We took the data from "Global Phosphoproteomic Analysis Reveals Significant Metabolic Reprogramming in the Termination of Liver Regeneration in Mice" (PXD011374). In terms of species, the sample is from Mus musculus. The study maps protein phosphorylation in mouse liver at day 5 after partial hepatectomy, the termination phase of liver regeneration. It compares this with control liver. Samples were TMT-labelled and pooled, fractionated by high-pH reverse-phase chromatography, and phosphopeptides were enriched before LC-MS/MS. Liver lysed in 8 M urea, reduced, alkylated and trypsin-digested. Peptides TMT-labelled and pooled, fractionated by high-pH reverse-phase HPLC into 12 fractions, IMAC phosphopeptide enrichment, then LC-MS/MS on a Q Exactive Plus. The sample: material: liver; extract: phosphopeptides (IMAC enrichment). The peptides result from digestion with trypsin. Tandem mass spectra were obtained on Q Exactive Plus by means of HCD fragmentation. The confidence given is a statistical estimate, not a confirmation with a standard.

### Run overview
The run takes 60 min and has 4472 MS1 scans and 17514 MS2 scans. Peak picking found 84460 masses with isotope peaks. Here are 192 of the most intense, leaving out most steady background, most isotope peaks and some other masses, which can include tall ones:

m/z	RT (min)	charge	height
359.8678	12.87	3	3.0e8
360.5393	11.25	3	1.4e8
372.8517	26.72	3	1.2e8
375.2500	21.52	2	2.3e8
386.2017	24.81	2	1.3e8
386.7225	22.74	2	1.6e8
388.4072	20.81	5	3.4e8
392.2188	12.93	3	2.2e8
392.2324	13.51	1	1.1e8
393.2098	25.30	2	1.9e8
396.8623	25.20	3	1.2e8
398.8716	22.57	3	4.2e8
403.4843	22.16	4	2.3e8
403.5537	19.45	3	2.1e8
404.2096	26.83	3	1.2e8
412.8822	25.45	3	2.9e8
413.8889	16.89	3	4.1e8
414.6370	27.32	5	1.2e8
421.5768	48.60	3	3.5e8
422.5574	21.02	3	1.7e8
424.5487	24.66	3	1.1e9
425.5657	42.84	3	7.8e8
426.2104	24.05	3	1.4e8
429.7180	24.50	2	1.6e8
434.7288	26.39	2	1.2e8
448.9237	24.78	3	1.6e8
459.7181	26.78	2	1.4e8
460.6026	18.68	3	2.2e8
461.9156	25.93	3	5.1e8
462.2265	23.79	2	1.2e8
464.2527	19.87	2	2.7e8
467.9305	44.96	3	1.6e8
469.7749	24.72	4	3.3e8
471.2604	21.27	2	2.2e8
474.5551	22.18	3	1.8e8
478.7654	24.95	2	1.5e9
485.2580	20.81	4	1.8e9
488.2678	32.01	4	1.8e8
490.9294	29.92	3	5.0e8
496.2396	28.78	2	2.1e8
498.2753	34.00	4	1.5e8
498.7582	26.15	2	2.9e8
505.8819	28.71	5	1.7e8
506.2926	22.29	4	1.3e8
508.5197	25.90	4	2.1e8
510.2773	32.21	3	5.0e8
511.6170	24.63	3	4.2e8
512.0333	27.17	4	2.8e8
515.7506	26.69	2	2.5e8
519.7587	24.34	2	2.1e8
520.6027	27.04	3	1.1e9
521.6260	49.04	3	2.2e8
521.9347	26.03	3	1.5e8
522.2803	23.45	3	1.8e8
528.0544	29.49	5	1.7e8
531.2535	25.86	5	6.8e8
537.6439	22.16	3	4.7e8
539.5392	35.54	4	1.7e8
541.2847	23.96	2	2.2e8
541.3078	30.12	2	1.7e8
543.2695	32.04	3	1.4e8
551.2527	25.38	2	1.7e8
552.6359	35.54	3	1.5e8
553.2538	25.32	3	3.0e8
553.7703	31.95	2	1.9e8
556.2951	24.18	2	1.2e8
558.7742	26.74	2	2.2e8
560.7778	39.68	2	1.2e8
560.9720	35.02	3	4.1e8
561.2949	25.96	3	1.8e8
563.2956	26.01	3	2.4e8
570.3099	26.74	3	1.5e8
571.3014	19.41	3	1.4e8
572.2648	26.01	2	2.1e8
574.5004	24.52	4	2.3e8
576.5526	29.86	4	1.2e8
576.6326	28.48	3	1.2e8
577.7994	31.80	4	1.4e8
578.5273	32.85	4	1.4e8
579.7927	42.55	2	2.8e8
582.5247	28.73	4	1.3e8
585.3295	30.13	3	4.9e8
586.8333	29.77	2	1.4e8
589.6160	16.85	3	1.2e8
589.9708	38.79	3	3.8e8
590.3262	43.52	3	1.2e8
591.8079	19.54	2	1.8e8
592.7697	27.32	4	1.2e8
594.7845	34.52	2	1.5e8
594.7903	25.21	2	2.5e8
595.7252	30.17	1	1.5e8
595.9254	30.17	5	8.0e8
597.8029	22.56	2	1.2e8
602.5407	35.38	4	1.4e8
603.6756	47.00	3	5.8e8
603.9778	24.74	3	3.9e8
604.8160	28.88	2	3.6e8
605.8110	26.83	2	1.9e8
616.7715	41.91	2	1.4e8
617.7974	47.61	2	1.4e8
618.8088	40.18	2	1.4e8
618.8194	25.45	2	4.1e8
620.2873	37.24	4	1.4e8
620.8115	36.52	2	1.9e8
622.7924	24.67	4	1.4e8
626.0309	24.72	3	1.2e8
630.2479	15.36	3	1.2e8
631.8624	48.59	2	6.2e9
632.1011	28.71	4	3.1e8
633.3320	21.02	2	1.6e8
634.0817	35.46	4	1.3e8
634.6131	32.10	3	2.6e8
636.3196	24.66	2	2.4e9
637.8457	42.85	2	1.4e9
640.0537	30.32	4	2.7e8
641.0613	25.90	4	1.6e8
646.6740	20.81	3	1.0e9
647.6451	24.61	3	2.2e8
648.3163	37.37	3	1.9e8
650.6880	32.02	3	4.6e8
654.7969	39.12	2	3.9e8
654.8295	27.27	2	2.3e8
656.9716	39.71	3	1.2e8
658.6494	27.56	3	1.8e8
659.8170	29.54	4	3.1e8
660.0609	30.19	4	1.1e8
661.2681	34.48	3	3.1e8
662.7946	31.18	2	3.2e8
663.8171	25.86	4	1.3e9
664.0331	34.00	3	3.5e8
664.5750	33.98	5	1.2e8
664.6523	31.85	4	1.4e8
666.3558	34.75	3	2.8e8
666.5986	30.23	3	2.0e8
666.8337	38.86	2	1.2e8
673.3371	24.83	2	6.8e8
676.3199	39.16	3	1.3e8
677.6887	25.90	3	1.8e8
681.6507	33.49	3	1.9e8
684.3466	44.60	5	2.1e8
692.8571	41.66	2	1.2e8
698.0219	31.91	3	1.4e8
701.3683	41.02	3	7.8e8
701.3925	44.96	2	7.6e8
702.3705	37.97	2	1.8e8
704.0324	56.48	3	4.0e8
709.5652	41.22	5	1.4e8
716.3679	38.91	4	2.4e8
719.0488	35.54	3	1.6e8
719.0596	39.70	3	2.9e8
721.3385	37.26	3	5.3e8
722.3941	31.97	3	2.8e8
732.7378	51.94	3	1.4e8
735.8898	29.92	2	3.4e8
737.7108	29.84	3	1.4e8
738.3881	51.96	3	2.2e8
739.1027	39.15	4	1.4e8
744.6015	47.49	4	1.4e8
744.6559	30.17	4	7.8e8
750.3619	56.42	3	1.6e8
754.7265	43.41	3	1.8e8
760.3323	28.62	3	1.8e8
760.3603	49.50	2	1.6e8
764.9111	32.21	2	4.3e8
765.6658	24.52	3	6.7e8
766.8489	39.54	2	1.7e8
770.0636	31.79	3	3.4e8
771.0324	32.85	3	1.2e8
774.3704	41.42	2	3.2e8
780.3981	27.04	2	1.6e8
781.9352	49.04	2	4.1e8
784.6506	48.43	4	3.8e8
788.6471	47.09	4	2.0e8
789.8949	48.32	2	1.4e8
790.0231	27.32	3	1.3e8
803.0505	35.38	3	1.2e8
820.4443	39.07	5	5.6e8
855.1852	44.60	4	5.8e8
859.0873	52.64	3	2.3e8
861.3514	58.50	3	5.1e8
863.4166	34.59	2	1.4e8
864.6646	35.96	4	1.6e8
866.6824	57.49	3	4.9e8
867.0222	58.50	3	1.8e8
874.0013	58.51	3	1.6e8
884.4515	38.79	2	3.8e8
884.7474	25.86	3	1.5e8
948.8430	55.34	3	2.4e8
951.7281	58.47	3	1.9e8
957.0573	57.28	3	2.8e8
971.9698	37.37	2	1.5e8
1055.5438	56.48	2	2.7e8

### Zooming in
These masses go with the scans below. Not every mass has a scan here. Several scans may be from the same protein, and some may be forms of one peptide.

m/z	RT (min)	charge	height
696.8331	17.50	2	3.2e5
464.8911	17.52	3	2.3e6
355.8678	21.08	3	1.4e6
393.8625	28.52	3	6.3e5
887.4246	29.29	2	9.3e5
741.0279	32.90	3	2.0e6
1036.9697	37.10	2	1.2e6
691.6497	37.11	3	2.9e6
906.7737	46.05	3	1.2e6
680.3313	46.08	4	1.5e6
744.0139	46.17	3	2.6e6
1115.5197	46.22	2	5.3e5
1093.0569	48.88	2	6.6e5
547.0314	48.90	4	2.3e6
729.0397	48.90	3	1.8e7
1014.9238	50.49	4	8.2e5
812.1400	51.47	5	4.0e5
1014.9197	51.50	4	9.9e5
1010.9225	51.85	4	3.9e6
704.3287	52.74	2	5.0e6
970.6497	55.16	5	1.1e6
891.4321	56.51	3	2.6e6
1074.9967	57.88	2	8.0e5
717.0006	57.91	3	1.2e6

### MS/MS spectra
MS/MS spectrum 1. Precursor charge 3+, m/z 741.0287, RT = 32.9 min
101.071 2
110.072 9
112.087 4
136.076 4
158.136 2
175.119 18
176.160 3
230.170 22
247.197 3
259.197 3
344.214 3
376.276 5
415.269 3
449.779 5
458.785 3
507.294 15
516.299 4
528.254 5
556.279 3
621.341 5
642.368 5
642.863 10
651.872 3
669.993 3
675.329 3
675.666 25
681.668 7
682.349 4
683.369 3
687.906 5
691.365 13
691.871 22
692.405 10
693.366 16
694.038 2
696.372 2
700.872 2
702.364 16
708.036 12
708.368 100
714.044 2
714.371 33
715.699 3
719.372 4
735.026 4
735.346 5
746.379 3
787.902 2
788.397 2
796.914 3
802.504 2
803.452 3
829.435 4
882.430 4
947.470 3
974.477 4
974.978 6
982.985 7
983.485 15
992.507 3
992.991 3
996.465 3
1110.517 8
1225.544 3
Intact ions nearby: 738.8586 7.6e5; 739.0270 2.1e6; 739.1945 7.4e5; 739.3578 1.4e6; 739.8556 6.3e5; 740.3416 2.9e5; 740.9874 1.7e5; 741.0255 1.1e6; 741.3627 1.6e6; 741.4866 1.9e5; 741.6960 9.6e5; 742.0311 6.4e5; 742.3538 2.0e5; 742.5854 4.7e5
Match: (tmt)-NQK(tmt)S(ph)DNNYSTLNER (prob. 99%)
Assignments: 708.368 parent-H3PO4 3+, 230.170 tag ion, 175.119 y(1), 507.294 b(5)-H3PO4 2+, 1110.517 y(9), 449.779 b(4)-H3PO4 2+, 621.341 b(7)-H3PO4 2+, 735.346 parent-NH3 3+, 719.372 y(6), 882.430 y(7), 112.087 Imm-R-NH3, 136.076 Imm-Y, 735.026 parent-H2O 3+, 344.214 b(1), 556.279 b(5) 2+, 746.379 b(9)-H3PO4 2+, 415.269 b(3) 2+, 1225.544 y(10), 996.465 y(8), 796.914 b(10)-H3PO4 2+, 101.071 Imm-Q

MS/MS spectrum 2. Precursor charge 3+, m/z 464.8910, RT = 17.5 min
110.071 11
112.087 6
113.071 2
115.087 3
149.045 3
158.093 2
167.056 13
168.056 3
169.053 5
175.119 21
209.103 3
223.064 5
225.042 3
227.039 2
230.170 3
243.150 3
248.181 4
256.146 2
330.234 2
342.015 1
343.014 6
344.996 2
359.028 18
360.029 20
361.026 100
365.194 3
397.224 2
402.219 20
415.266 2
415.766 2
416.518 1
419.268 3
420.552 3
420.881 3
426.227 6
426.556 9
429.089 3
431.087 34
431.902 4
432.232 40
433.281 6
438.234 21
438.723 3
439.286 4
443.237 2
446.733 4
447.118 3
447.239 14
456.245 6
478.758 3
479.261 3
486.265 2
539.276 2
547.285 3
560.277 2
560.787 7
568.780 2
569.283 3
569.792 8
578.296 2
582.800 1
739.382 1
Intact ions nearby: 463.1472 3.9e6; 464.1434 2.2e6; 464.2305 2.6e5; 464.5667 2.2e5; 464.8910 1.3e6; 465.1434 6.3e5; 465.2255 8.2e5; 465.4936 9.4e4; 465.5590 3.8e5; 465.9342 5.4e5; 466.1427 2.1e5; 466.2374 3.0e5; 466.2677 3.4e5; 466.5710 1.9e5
Match: (tmt)-GDHNRT(ph)LDR (prob. 99%)
Assignments: 432.232 parent-H3PO4 3+, 175.119 y(1), 402.219 b(2), 447.239 y(7)-H3PO4 2+, 110.071 Imm-H, 560.787 b(8)-H3PO4 2+, 112.087 Imm-R-NH3, 446.733 b(6)-H3PO4 2+, 230.170 tag ion, 486.265 y(4)-H3PO4, 539.276 b(3), 158.093 y(1)-NH3

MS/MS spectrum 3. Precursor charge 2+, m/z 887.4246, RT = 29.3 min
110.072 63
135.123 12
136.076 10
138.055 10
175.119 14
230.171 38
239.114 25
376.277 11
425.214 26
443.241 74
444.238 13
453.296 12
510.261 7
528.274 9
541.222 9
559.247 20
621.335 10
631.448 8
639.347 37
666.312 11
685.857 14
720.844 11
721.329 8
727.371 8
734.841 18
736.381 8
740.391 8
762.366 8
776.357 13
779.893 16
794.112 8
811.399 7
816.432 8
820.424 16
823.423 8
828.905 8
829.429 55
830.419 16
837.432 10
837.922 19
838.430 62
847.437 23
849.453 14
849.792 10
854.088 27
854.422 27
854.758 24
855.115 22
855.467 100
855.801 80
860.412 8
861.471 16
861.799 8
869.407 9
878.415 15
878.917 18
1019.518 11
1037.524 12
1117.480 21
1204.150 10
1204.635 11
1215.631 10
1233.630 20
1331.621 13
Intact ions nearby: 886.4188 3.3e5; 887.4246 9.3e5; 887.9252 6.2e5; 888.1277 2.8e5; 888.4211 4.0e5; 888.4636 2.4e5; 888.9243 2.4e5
Match: (tmt)-GSS(ph)PTHSATPVHTSV (prob. 90%); (tmt)-GS(ph)SPTHSATPVHTSV (prob. 5%)
Too few site-determining ions to place the modification firmly.
Assignments, taking the likeliest candidate: 443.241 b(3)-H3PO4, 110.072 Imm-H, 838.430 parent-H3PO4 2+, 230.171 tag ion, 639.347 y(6), 425.214 y(4)-H2O, 1117.480 b(9)-H2O, 559.247 b(9)-H2O 2+, 1233.630 y(12), 878.917 parent-NH3 2+, 734.841 b(12) 2+, 779.893 b(14)-H3PO4 2+, 878.415 parent-H2O 2+, 685.857 b(12)-H3PO4 2+, 776.357 b(13)-H2O 2+, 1331.621 b(11), 1037.524 b(9)-H3PO4, 666.312 b(11) 2+, 621.335 y(6)-H2O, 541.222 b(3), 740.391 y(7), 736.381 b(13)-H3PO4 2+

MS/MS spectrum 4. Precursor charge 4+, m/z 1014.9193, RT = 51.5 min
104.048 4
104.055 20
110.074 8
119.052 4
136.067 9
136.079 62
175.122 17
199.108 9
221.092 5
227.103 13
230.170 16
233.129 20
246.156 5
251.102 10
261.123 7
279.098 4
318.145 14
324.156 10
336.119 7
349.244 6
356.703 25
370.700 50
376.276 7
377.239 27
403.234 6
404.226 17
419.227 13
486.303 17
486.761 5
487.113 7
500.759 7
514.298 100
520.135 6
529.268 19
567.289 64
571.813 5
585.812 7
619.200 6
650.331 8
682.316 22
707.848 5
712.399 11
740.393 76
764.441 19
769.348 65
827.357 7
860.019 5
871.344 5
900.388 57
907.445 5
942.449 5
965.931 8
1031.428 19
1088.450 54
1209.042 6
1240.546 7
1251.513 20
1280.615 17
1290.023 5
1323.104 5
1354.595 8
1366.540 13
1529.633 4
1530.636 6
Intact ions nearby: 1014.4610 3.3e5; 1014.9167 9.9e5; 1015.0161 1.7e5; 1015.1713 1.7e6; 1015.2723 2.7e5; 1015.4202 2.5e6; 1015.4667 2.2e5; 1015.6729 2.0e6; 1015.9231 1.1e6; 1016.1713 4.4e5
Match: (tmt)-FHPEPYGLEDDQRS(ph)M(ox)GYDDLDYGMMSDYGTAR (prob. 98%)
Assignments: 514.298 b(2), 740.393 b(4), 769.348 y(7), 567.289 y(5), 900.388 y(8), 1088.450 y(10), 370.700 b(4) 2+, 377.239 b(1), 682.316 y(6), 233.129 int. PY-CO, 1251.513 y(11), 1031.428 y(9), 529.268 b(7) 2+, 486.303 a(2), 404.226 y(4), 230.170 tag ion, 318.145 int. PYG, 419.227 b(5) 2+, 1366.540 y(12), 227.103 int. PE, 712.399 a(4), 324.156 int. PEP, 251.102 int. YD-CO, 199.108 int. PE-CO, 650.331 b(9) 2+, 1354.595 b(21)-H3PO4 2+, 336.119 int. GYD, 585.812 b(8) 2+, 261.123 int. PY, 500.759 b(6) 2+, 1240.546 b(19)-H3PO4 2+, 349.244 a(1), 860.019 b(19) 3+, 221.092 int. YG, 246.156 y(2), 907.445 b(13) 2+, 707.848 b(10) 2+, 279.098 int. YD

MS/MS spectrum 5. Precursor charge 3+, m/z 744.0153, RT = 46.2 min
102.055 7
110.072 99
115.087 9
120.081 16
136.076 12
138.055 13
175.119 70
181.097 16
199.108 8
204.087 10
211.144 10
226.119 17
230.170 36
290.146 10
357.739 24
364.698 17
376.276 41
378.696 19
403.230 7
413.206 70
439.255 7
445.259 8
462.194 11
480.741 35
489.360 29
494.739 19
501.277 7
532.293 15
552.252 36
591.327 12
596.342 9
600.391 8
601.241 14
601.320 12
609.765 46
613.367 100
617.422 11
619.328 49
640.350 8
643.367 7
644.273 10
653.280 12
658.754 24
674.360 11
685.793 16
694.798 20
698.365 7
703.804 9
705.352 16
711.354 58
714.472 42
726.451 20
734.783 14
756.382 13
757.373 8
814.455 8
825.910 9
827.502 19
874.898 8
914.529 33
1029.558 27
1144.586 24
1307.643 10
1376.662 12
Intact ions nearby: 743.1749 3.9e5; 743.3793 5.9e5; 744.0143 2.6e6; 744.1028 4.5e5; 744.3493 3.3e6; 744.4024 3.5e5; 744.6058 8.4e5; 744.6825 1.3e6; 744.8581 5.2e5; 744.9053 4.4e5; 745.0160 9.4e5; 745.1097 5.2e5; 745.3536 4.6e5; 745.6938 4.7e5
Match: (tmt)-SQSSHS(ph)YDDSTLPLIDR (prob. 99%)
Assignments: 613.367 y(5), 110.072 Imm-H, 175.119 y(1), 413.206 b(6)-H3PO4 2+, 711.354 parent-H3PO4 3+, 619.328 b(4), 609.765 b(9)-H3PO4 2+, 552.252 b(8)-H3PO4 2+, 230.170 tag ion, 914.529 y(8), 1029.558 y(9), 658.754 b(9) 2+, 1144.586 y(10), 726.451 y(6), 378.696 b(5) 2+, 494.739 b(7)-H3PO4 2+, 827.502 y(7), 532.293 b(3), 601.241 b(8) 2+, 756.382 b(5), 1376.662 y(12)-H3PO4, 653.280 b(10)-H3PO4 2+, 591.327 a(4), 601.320 b(4)-H2O, 136.076 Imm-Y, 462.194 b(6) 2+, 1307.643 y(11), 211.144 int. LP, 290.146 y(2), 703.804 b(11)-H3PO4 2+, 596.342 y(5)-NH3, 445.259 b(2), 757.373 y(13)-H3PO4 2+, 439.255 int. PLID, 403.230 y(3)

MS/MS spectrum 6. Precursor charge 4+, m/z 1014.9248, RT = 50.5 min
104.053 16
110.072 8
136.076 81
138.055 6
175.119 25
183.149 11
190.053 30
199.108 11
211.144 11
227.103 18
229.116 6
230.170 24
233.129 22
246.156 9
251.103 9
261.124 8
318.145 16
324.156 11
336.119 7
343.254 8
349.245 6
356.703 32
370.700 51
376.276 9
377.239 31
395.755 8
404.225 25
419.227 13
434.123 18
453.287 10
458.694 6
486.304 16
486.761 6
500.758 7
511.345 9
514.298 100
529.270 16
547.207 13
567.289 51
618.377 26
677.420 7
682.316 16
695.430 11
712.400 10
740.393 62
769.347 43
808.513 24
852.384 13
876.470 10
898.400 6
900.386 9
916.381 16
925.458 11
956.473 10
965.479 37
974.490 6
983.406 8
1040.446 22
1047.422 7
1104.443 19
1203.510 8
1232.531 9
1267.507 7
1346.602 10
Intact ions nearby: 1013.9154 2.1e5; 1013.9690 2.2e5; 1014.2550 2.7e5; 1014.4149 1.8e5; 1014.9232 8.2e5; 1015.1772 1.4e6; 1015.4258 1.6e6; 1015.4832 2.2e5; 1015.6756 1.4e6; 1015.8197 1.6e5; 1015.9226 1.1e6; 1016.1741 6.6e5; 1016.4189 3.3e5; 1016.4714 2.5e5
The same precursor as scan 4. A modification may sit on another residue here, which would move the fragments between the two sites. Shared peaks include scan 4's b(5) 2+, b(6) 2+, b(7) 2+, y(2), y(4), y(5), y(6) and y(7).
Match: (tmt)-FHPEPYGLEDDQRS(ph)MGYDDLDYGMM(ox)SDYGTAR (prob. 55%); (tmt)-FHPEPYGLEDDQRS(ph)MGYDDLDYGM(ox)MSDYGTAR (prob. 40%)
Too few site-determining ions to place the modification firmly.
Assignments, taking the likeliest candidate: 514.298 b(2), 136.076 Imm-Y, 740.393 b(4), 370.700 b(4) 2+, 567.289 y(5), 769.347 y(7), 377.239 b(1), 404.225 y(4), 175.119 y(1), 230.170 tag ion, 233.129 int. PY-CO, 1040.446 y(10)-CH4SO, 1104.443 y(10), 227.103 int. PE, 486.304 a(2), 529.270 b(7) 2+, 104.053 Imm-M, 682.316 y(6), 318.145 int. PYG, 916.381 y(8), 852.384 y(8)-CH4SO, 419.227 b(5) 2+, 199.108 int. PE-CO, 324.156 int. PEP, 1346.602 b(21)-H3PO4 2+, 712.400 a(4), 246.156 y(2), 1232.531 b(19)-H3PO4 2+, 1203.510 y(11)-CH4SO, 110.072 Imm-H, 261.124 int. PY, 336.119 int. GYD, 1047.422 y(9), 1267.507 y(11), 500.758 b(6) 2+, 349.245 a(1), 458.694 y(8) 2+, 229.116 int. DL

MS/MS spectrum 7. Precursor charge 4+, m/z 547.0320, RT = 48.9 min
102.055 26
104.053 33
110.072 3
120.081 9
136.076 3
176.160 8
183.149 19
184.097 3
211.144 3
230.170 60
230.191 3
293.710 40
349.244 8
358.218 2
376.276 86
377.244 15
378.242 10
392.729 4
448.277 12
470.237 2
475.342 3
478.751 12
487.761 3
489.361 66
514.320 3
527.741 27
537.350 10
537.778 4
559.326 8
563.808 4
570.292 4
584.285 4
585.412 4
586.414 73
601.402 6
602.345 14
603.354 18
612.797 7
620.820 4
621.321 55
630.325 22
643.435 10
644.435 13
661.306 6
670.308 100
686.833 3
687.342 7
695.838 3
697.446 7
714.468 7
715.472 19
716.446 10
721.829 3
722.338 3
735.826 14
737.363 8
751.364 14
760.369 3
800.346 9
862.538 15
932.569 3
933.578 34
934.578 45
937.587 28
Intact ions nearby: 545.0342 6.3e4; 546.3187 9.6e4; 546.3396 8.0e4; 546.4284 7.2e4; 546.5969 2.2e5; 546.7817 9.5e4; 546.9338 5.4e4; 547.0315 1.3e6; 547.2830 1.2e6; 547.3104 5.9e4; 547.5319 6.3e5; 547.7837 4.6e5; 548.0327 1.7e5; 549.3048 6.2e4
Match: (tmt)-TLDRS(ph)GDLGDMEPLK(tmt) (prob. 98%)
Assignments: 670.308 b(10) 2+, 376.276 y(1), 586.414 y(3), 489.361 y(2), 230.170 tag ion, 621.321 b(10)-H3PO4 2+, 293.710 y(3) 2+, 104.053 Imm-M, 527.741 b(7) 2+, 102.055 Imm-E, 183.149 int. PL-CO, 735.826 b(11) 2+, 751.364 b(12)-H3PO4 2+, 478.751 b(7)-H3PO4 2+, 800.346 b(12) 2+, 559.326 b(3), 612.797 b(9) 2+, 697.446 y(4)-H2O, 661.306 b(10)-H2O 2+, 584.285 b(8) 2+, 392.729 b(5)-H3PO4 2+, 563.808 b(9)-H3PO4 2+, 211.144 int. PL, 686.833 b(11)-H3PO4 2+, 358.218 b(4) 2+

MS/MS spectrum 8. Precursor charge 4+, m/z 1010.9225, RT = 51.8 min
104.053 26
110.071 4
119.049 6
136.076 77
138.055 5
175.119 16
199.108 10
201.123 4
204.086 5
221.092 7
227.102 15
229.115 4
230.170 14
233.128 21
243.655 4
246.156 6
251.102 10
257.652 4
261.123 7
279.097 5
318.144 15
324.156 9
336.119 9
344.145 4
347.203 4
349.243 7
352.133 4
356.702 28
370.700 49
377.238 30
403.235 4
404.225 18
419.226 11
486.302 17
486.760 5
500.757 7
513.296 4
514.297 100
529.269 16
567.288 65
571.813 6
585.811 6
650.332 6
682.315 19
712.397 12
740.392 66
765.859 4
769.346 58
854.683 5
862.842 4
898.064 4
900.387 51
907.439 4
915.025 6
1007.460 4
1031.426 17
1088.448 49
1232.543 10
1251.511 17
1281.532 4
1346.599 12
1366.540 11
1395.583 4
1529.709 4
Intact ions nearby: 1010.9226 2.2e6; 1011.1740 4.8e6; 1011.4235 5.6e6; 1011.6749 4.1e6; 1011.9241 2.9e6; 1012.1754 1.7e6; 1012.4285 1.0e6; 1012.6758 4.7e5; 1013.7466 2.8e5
Compared with scan 4, the neutral mass is about 15.99 Da lighter. The peaks in common include that scan's y(5), y(6), y(7), y(8), y(9), y(10), y(11) and y(12). Moved by the same mass, divided by the ion's charge: that scan's b(19) 3+ to 854.683.
Match: (tmt)-FHPEPYGLEDDQRS(ph)MGYDDLDYGMMSDYGTAR (prob. 99%)
Assignments: 514.297 b(2), 136.076 Imm-Y, 740.392 b(4), 567.288 y(5), 769.346 y(7), 900.387 y(8), 370.700 b(4) 2+, 1088.448 y(10), 377.238 b(1), 104.053 Imm-M, 233.128 int. PY-CO, 682.315 y(6), 404.225 y(4), 486.302 a(2), 1031.426 y(9), 1251.511 y(11), 529.269 b(7) 2+, 175.119 y(1), 318.144 int. PYG, 227.102 int. PE, 230.170 tag ion, 1346.599 b(21)-H3PO4 2+, 712.397 a(4), 419.226 b(5) 2+, 1366.540 y(12), 251.102 int. YD-CO, 199.108 int. PE-CO, 1232.543 b(19)-H3PO4 2+, 324.156 int. PEP, 336.119 int. GYD, 500.757 b(6) 2+, 221.092 int. YG, 261.123 int. PY, 349.243 a(1), 650.332 b(9) 2+, 585.811 b(8) 2+, 246.156 y(2), 279.097 int. YD, 854.683 b(19) 3+, 110.071 Imm-H, 347.203 y(3), 257.652 b(2) 2+, 907.439 b(13) 2+, 352.133 int. MGY, 1281.532 b(19) 2+, 1007.460 b(15)-H3PO4 2+, 1395.583 b(21) 2+, 1529.709 b(11), 344.145 int. DDL

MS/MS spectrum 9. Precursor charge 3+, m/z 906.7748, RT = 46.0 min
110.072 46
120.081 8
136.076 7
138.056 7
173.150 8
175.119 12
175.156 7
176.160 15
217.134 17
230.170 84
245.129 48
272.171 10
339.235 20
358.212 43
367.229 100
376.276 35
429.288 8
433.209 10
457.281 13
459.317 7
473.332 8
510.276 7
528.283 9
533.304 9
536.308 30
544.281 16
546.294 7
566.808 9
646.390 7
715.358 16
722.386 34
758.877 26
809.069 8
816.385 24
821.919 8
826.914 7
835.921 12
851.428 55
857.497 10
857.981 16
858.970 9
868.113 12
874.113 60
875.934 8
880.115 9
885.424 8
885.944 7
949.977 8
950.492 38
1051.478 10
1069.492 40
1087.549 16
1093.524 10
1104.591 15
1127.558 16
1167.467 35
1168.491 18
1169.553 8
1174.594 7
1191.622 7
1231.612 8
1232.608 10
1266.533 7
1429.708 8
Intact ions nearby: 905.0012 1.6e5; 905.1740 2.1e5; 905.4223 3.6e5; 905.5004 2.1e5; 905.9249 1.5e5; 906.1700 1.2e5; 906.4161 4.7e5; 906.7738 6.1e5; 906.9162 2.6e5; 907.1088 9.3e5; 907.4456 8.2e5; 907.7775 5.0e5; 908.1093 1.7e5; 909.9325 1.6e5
Match: (tmt)-HPS(ph)IETLDSPTGSHVEWC(cam)K(tmt) (prob. 85%); (tmt)-HPSIET(ph)LDSPTGSHVEWC(cam)K(tmt) (prob. 15%)
Too few site-determining ions to place the modification firmly.
Assignments, taking the likeliest candidate: 367.229 b(1), 230.170 tag ion, 874.113 parent-H3PO4 3+, 851.428 y(4), 110.072 Imm-H, 950.492 y(5), 376.276 y(1), 722.386 y(3), 536.308 y(2), 758.877 y(11) 2+, 816.385 b(13) 2+, 339.235 a(1), 1127.558 y(18)-H3PO4 2+, 544.281 b(7) 2+, 715.358 y(10) 2+, 1087.549 b(7), 1104.591 b(8)-H3PO4, 835.921 b(14)-H3PO4 2+, 1232.608 y(8) iso1, 533.304 b(3)-H3PO4, 1231.612 y(8), 949.977 b(16)-H3PO4 2+, 1429.708 y(10), 1191.622 b(9)-H3PO4, 646.390 b(4)-H3PO4, 1174.594 y(7)

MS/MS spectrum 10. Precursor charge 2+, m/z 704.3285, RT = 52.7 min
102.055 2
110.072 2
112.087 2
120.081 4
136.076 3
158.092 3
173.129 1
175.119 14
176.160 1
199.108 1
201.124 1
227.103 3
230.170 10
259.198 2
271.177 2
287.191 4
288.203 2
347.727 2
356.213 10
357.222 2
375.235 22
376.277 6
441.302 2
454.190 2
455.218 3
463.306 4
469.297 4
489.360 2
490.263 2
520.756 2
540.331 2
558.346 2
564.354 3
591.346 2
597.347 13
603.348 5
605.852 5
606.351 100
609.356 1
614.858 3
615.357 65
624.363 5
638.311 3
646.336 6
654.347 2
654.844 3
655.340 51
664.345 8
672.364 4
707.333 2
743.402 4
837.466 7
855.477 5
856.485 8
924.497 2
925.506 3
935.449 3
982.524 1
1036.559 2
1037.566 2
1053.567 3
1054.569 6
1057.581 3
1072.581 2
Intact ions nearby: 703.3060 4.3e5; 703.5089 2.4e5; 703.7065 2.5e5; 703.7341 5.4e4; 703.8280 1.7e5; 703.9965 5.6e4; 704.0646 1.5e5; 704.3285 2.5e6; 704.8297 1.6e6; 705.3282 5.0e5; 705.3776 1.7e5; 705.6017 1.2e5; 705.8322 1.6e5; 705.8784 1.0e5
Match: (tmt)-GS(ph)LAS(ph)LDSLR (prob. 99%)
Assignments: 655.340 parent-H3PO4 2+, 375.235 y(3), 175.119 y(1), 356.213 b(2)-H3PO4, 230.170 tag ion, 856.485 y(8)-H3PO4, 603.348 y(5), 287.191 b(1), 469.297 b(3)-H3PO4, 743.402 y(7)-H3PO4, 672.364 y(6)-H3PO4, 935.449 b(7)-H3PO4, 158.092 y(1)-NH3, 638.311 b(4), 288.203 y(2), 454.190 b(2), 357.222 y(3)-H2O, 271.177 y(2)-NH3, 540.331 b(4)-H3PO4, 490.263 y(4), 707.333 b(5)-H3PO4, 112.087 Imm-R-NH3, 259.198 a(1)

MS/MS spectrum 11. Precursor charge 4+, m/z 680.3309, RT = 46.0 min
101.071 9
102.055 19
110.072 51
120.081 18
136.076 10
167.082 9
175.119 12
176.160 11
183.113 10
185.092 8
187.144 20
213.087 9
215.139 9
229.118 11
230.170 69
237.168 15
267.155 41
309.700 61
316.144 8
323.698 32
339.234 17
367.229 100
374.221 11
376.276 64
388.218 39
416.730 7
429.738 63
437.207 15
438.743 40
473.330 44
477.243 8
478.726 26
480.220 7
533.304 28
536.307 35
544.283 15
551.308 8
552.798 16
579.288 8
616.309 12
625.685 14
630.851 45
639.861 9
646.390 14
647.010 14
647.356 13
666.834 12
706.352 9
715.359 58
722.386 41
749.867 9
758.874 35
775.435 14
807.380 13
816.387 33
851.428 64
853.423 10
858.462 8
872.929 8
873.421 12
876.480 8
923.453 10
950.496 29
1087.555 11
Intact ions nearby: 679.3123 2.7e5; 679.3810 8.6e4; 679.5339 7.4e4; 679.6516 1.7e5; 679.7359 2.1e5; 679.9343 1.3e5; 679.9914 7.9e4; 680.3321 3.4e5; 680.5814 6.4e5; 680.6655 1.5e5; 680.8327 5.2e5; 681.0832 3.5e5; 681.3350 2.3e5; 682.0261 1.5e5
The same neutral mass as scan 9, at another charge and at about the same time. Recurring here: scan 9's b(13) 2+, y(1), y(2), y(3), y(4), y(5), y(10) 2+ and y(11) 2+.
Match: (tmt)-HPS(ph)IETLDSPTGSHVEWC(cam)K(tmt) (prob. 99%)
Assignments: 367.229 b(1), 230.170 tag ion, 376.276 y(1), 851.428 y(4), 715.359 y(10) 2+, 110.072 Imm-H, 267.155 b(3)-H3PO4 2+, 722.386 y(3), 438.743 b(6)-H3PO4 2+, 388.218 b(5)-H3PO4 2+, 758.874 y(11) 2+, 536.307 y(2), 816.387 b(13) 2+, 323.698 b(4)-H3PO4 2+, 950.496 y(5), 533.304 b(3)-H3PO4, 478.726 b(6)-H2O 2+, 187.144 int. TL-CO, 102.055 Imm-E, 339.234 a(1), 552.798 b(8)-H3PO4 2+, 437.207 b(5) 2+, 775.435 b(5)-H3PO4, 646.390 b(4)-H3PO4, 807.380 b(13)-H2O 2+, 616.309 y(8) 2+, 666.834 y(9) 2+, 229.118 int. LD, 923.453 y(14) 2+, 706.352 y(10)-H2O 2+, 749.867 y(11)-H2O 2+, 167.082 int. SP-H2O, 215.139 int. TL, 579.288 y(7)-NH3 2+, 316.144 b(3) 2+, 872.929 y(13) 2+, 876.480 b(6)-H3PO4, 477.243 y(10) 3+, 185.092 int. SP, 480.220 int. PTGSH

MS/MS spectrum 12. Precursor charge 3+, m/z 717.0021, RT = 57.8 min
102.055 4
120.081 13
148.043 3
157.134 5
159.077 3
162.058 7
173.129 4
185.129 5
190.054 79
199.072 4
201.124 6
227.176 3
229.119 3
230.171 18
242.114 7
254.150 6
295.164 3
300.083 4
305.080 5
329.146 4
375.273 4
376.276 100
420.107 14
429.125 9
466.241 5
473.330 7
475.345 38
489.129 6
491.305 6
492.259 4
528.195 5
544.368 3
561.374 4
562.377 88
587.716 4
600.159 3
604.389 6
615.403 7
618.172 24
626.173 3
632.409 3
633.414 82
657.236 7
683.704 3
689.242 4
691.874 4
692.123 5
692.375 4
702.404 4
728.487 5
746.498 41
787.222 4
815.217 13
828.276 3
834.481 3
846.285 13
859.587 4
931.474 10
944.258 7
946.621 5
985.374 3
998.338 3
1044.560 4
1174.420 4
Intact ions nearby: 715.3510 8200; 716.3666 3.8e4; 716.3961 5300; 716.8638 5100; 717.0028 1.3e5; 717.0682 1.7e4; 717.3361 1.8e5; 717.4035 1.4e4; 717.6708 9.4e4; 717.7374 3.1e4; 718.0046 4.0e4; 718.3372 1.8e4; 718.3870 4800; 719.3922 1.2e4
Match: (ac)-M(ox)DDS(ph)EVESTASILASVK(tmt) (prob. 99%)
Assignments: 376.276 y(1), 562.377 y(3), 633.414 y(4), 190.054 b(1), 746.498 y(5), 475.345 y(2), 618.172 b(5)-H3PO4, 230.171 tag ion, 420.107 b(3), 815.217 b(6), 846.285 b(7)-H3PO4, 162.058 a(1), 944.258 b(7), 615.403 y(4)-H2O, 489.129 b(4)-H3PO4, 201.124 int. SI, 157.134 int. LA-CO, 946.621 y(7), 305.080 b(2), 728.487 y(5)-H2O, 185.129 int. LA, 102.055 Imm-E, 859.587 y(6), 173.129 int. SI-CO, 787.222 a(6), 159.077 int. AS, 229.119 int. EV, 544.368 y(3)-H2O, 227.176 int. IL

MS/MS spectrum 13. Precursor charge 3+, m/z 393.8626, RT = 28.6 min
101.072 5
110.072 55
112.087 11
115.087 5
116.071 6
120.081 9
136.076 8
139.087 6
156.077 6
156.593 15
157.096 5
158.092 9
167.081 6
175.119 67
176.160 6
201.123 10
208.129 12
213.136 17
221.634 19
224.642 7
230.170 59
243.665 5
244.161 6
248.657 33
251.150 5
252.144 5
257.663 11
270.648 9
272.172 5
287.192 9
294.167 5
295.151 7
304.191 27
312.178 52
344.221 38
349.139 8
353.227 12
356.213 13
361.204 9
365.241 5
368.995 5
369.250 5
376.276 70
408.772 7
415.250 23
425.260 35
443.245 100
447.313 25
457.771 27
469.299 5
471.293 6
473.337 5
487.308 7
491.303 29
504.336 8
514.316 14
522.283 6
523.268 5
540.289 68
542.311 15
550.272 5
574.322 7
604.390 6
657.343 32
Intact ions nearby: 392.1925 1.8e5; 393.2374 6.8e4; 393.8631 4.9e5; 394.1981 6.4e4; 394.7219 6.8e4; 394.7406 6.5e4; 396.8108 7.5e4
Match: (tmt)-GS(ph)SVDLHR (prob. 80%); (tmt)-GSS(ph)VDLHR (prob. 15%)
Too few site-determining ions to place the modification firmly.
Assignments, taking the likeliest candidate: 443.245 b(3)-H3PO4, 540.289 y(4), 175.119 y(1), 230.170 tag ion, 110.072 Imm-H, 312.178 y(2), 425.260 y(3), 657.343 b(5)-H3PO4, 213.136 y(3) 2+, 156.593 y(2) 2+, 542.311 b(4)-H3PO4, 356.213 b(2)-H3PO4, 112.087 Imm-R-NH3, 158.092 y(1)-NH3, 270.648 y(4) 2+, 287.192 b(1), 361.204 parent-H3PO4 3+, 295.151 y(2)-NH3, 522.283 y(4)-H2O, 251.150 int. LH, 523.268 y(4)-NH3, 157.096 y(2) 2+ iso1, 294.167 y(2)-H2O

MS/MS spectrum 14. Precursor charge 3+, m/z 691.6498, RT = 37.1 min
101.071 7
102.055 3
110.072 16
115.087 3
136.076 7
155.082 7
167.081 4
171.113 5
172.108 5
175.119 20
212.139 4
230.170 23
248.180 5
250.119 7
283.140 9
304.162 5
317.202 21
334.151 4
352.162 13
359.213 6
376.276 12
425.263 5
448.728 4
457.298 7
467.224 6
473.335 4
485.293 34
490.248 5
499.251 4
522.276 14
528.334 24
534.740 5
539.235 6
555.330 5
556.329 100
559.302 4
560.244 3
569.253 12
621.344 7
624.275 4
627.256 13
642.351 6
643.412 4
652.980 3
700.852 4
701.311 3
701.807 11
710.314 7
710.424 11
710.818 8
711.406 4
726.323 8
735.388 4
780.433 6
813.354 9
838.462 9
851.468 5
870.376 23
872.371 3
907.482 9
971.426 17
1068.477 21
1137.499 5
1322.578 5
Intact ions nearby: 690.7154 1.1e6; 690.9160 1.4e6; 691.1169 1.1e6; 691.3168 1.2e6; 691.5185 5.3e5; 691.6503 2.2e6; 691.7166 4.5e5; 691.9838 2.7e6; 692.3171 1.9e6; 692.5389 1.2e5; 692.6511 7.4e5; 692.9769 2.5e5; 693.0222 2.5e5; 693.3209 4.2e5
Match: (tmt)-SPAAPGQS(ph)PTGSVC(cam)YER (prob. 99%)
Assignments: 556.329 b(4), 485.293 b(3), 528.334 a(4), 230.170 tag ion, 870.376 y(7), 1068.477 y(9), 317.202 b(1), 175.119 y(1), 971.426 y(8), 627.256 y(4), 569.253 y(10)-H3PO4 2+, 907.482 b(8)-H3PO4, 838.462 b(7), 283.140 int. PGQ, 813.354 y(6), 726.323 y(5), 710.818 y(13)-H3PO4 2+ iso1, 710.314 y(13)-H3PO4 2+, 155.082 int. PG, 136.076 Imm-Y, 101.071 Imm-Q, 457.298 a(3), 467.224 y(3), 534.740 y(9) 2+, 1322.578 y(12)-H3PO4, 304.162 y(2), 1137.499 y(10)-H3PO4, 102.055 Imm-E

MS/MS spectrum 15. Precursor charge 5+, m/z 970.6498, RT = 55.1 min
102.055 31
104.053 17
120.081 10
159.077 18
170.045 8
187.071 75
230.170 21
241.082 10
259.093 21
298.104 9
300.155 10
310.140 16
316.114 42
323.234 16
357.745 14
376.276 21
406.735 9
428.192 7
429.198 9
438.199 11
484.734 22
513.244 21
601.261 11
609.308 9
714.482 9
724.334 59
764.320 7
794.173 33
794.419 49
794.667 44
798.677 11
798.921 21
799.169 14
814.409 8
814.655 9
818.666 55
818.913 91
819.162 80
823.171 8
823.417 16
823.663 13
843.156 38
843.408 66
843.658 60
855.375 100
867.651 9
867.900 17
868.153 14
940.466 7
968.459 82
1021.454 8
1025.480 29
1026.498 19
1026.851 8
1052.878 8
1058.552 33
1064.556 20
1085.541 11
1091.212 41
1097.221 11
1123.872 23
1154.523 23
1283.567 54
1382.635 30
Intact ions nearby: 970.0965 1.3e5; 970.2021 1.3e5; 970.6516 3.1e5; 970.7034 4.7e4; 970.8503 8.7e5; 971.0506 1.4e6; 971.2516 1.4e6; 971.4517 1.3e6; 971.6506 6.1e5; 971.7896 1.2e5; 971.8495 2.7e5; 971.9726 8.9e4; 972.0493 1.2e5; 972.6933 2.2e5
Match: (tmt)-SYEDMIGEEVPPDQYYWAPLAQHERGS(ph)LAS(ph)LDS(ph)LRK(tmt) (prob. 35%); (tmt)-SYEDMIGEEVPPDQYY(ph)WAPLAQHERGSLAS(ph)LDS(ph)LRK(tmt) (prob. 15%); (tmt)-SYEDMIGEEVPPDQY(ph)YWAPLAQHERGSLAS(ph)LDS(ph)LRK(tmt) (prob. 15%); (tmt)-SYEDMIGEEVPPDQYY(ph)WAPLAQHERGS(ph)LASLDS(ph)LRK(tmt) (prob. 10%); something unlisted (prob. 25%)
Too few site-determining ions to place the modification firmly.
Assignments, taking the likeliest candidate: 855.375 b(5), 968.459 b(6), 724.334 b(4), 1283.567 b(9), 316.114 int. GEE, 102.055 Imm-E, 1382.635 b(10), 1025.480 b(7), 1154.523 b(8), 230.170 tag ion, 376.276 y(1), 104.053 Imm-M, 310.140 int. PPD, 323.234 y(3) 2+, 357.745 y(4)-H3PO4 2+, 438.199 int. PPDQ, 601.261 int. PPDQY, 300.155 int. IGE, 298.104 int. GEE-H2O, 406.735 y(4) 2+, 714.482 y(4)-H3PO4, 609.308 b(3), 429.198 int. IGEE, 940.466 a(6), 764.320 int. PPDQYY

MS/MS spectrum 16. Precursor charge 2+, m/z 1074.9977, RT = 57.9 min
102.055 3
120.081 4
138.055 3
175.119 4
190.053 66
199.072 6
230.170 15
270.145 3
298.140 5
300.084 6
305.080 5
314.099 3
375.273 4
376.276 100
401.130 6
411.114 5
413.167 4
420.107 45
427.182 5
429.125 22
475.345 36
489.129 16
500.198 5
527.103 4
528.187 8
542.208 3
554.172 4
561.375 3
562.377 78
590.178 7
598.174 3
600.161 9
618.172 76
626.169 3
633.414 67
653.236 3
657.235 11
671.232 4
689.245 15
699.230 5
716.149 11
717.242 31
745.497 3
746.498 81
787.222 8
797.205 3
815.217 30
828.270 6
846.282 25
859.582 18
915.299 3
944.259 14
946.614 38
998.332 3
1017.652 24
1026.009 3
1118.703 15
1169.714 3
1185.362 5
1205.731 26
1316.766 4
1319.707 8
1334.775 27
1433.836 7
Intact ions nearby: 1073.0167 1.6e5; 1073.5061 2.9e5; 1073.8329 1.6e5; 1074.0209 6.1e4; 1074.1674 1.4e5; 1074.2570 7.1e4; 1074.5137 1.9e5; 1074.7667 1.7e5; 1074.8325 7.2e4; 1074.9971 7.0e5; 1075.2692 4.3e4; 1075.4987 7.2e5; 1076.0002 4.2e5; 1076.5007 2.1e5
Same neutral mass as scan 12, in a different charge state and at about the same time. Shared peaks include scan 12's b(7), y(1), y(2), y(3), y(4), y(5), y(6) and y(7).
Match: (ac)-M(ox)DDS(ph)EVESTASILASVK(tmt) (prob. 99%)
Assignments: 376.276 y(1), 746.498 y(5), 562.377 y(3), 618.172 b(5)-H3PO4, 633.414 y(4), 190.053 b(1), 420.107 b(3), 946.614 y(7), 475.345 y(2), 717.242 b(6)-H3PO4, 815.217 b(6), 1334.775 y(11), 1205.731 y(10), 846.282 b(7)-H3PO4, 1017.652 y(8), 859.582 y(6), 489.129 b(4)-H3PO4, 1118.703 y(9), 230.170 tag ion, 944.259 b(7), 716.149 b(5), 787.222 a(6), 1433.836 y(12), 305.080 b(2), 1185.362 b(10)-H2O, 1316.766 y(11)-H2O, 527.103 int. DDS(ph)E, 797.205 b(6)-H2O, 1026.009 parent-H3PO4 2+, 102.055 Imm-E

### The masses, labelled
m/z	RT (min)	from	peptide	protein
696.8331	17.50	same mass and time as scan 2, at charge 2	(tmt)-GDHNRT(ph)LDR	Ctnnd1
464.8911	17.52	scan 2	(tmt)-GDHNRT(ph)LDR	Ctnnd1
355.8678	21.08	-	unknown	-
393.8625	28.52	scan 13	(tmt)-GS(ph)SVDLHR (site uncertain)	Ctnnd1
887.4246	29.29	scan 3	(tmt)-GSS(ph)PTHSATPVHTSV (site uncertain)	Mtmr1
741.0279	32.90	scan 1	(tmt)-NQK(tmt)S(ph)DNNYSTLNER	a variant or close relative of Ctnnd1
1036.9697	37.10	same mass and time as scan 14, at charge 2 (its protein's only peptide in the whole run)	(tmt)-SPAAPGQS(ph)PTGSVC(cam)YER	Csde1 (rests on one peptide)
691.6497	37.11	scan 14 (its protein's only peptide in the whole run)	(tmt)-SPAAPGQS(ph)PTGSVC(cam)YER	Csde1 (rests on one peptide)
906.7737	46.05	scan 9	(tmt)-HPS(ph)IETLDSPTGSHVEWC(cam)K(tmt) (site uncertain)	Mtmr1
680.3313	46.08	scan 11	(tmt)-HPS(ph)IETLDSPTGSHVEWC(cam)K(tmt)	Mtmr1
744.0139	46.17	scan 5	(tmt)-SQSSHS(ph)YDDSTLPLIDR	Ctnnd1
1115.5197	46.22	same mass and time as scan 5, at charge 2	(tmt)-SQSSHS(ph)YDDSTLPLIDR	Ctnnd1
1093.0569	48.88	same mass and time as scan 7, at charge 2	(tmt)-TLDRS(ph)GDLGDMEPLK(tmt)	Ctnnd1
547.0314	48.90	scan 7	(tmt)-TLDRS(ph)GDLGDMEPLK(tmt)	Ctnnd1
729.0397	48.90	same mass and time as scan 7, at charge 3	(tmt)-TLDRS(ph)GDLGDMEPLK(tmt)	Ctnnd1
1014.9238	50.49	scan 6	(tmt)-FHPEPYGLEDDQRS(ph)MGYDDLDYGMM(ox)SDYGTAR (site uncertain)	Ctnnd1
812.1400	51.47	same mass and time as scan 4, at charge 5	(tmt)-FHPEPYGLEDDQRS(ph)M(ox)GYDDLDYGMMSDYGTAR	Ctnnd1
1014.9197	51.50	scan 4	(tmt)-FHPEPYGLEDDQRS(ph)M(ox)GYDDLDYGMMSDYGTAR	Ctnnd1
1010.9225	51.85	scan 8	(tmt)-FHPEPYGLEDDQRS(ph)MGYDDLDYGMMSDYGTAR	Ctnnd1
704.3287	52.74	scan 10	(tmt)-GS(ph)LAS(ph)LDSLR	Ctnnd1
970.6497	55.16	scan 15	(tmt)-SYEDMIGEEVPPDQYYWAPLAQHERGS(ph)LAS(ph)LDS(ph)LRK(tmt) (only a guess)	Ctnnd1, if the peptide is right
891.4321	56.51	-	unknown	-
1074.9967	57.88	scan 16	(ac)-M(ox)DDS(ph)EVESTASILASVK(tmt)	Ctnnd1
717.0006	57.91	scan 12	(ac)-M(ox)DDS(ph)EVESTASILASVK(tmt)	Ctnnd1

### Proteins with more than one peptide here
- Scans 1, 2, 4, 5, 6, 7, 8, 10, 12, 13 and 16: 8 peptides of Catenin delta-1 (Ctnnd1, P30999) or of its close relatives. Scan 15 may belong here too.
- Scans 3, 9 and 11: 2 peptides of Phosphatidylinositol-3-phosphate phosphatase MTMR1 (Mtmr1, Q9Z2C4). These scans cover residues 45-63 and 655-669 of its 669 residues.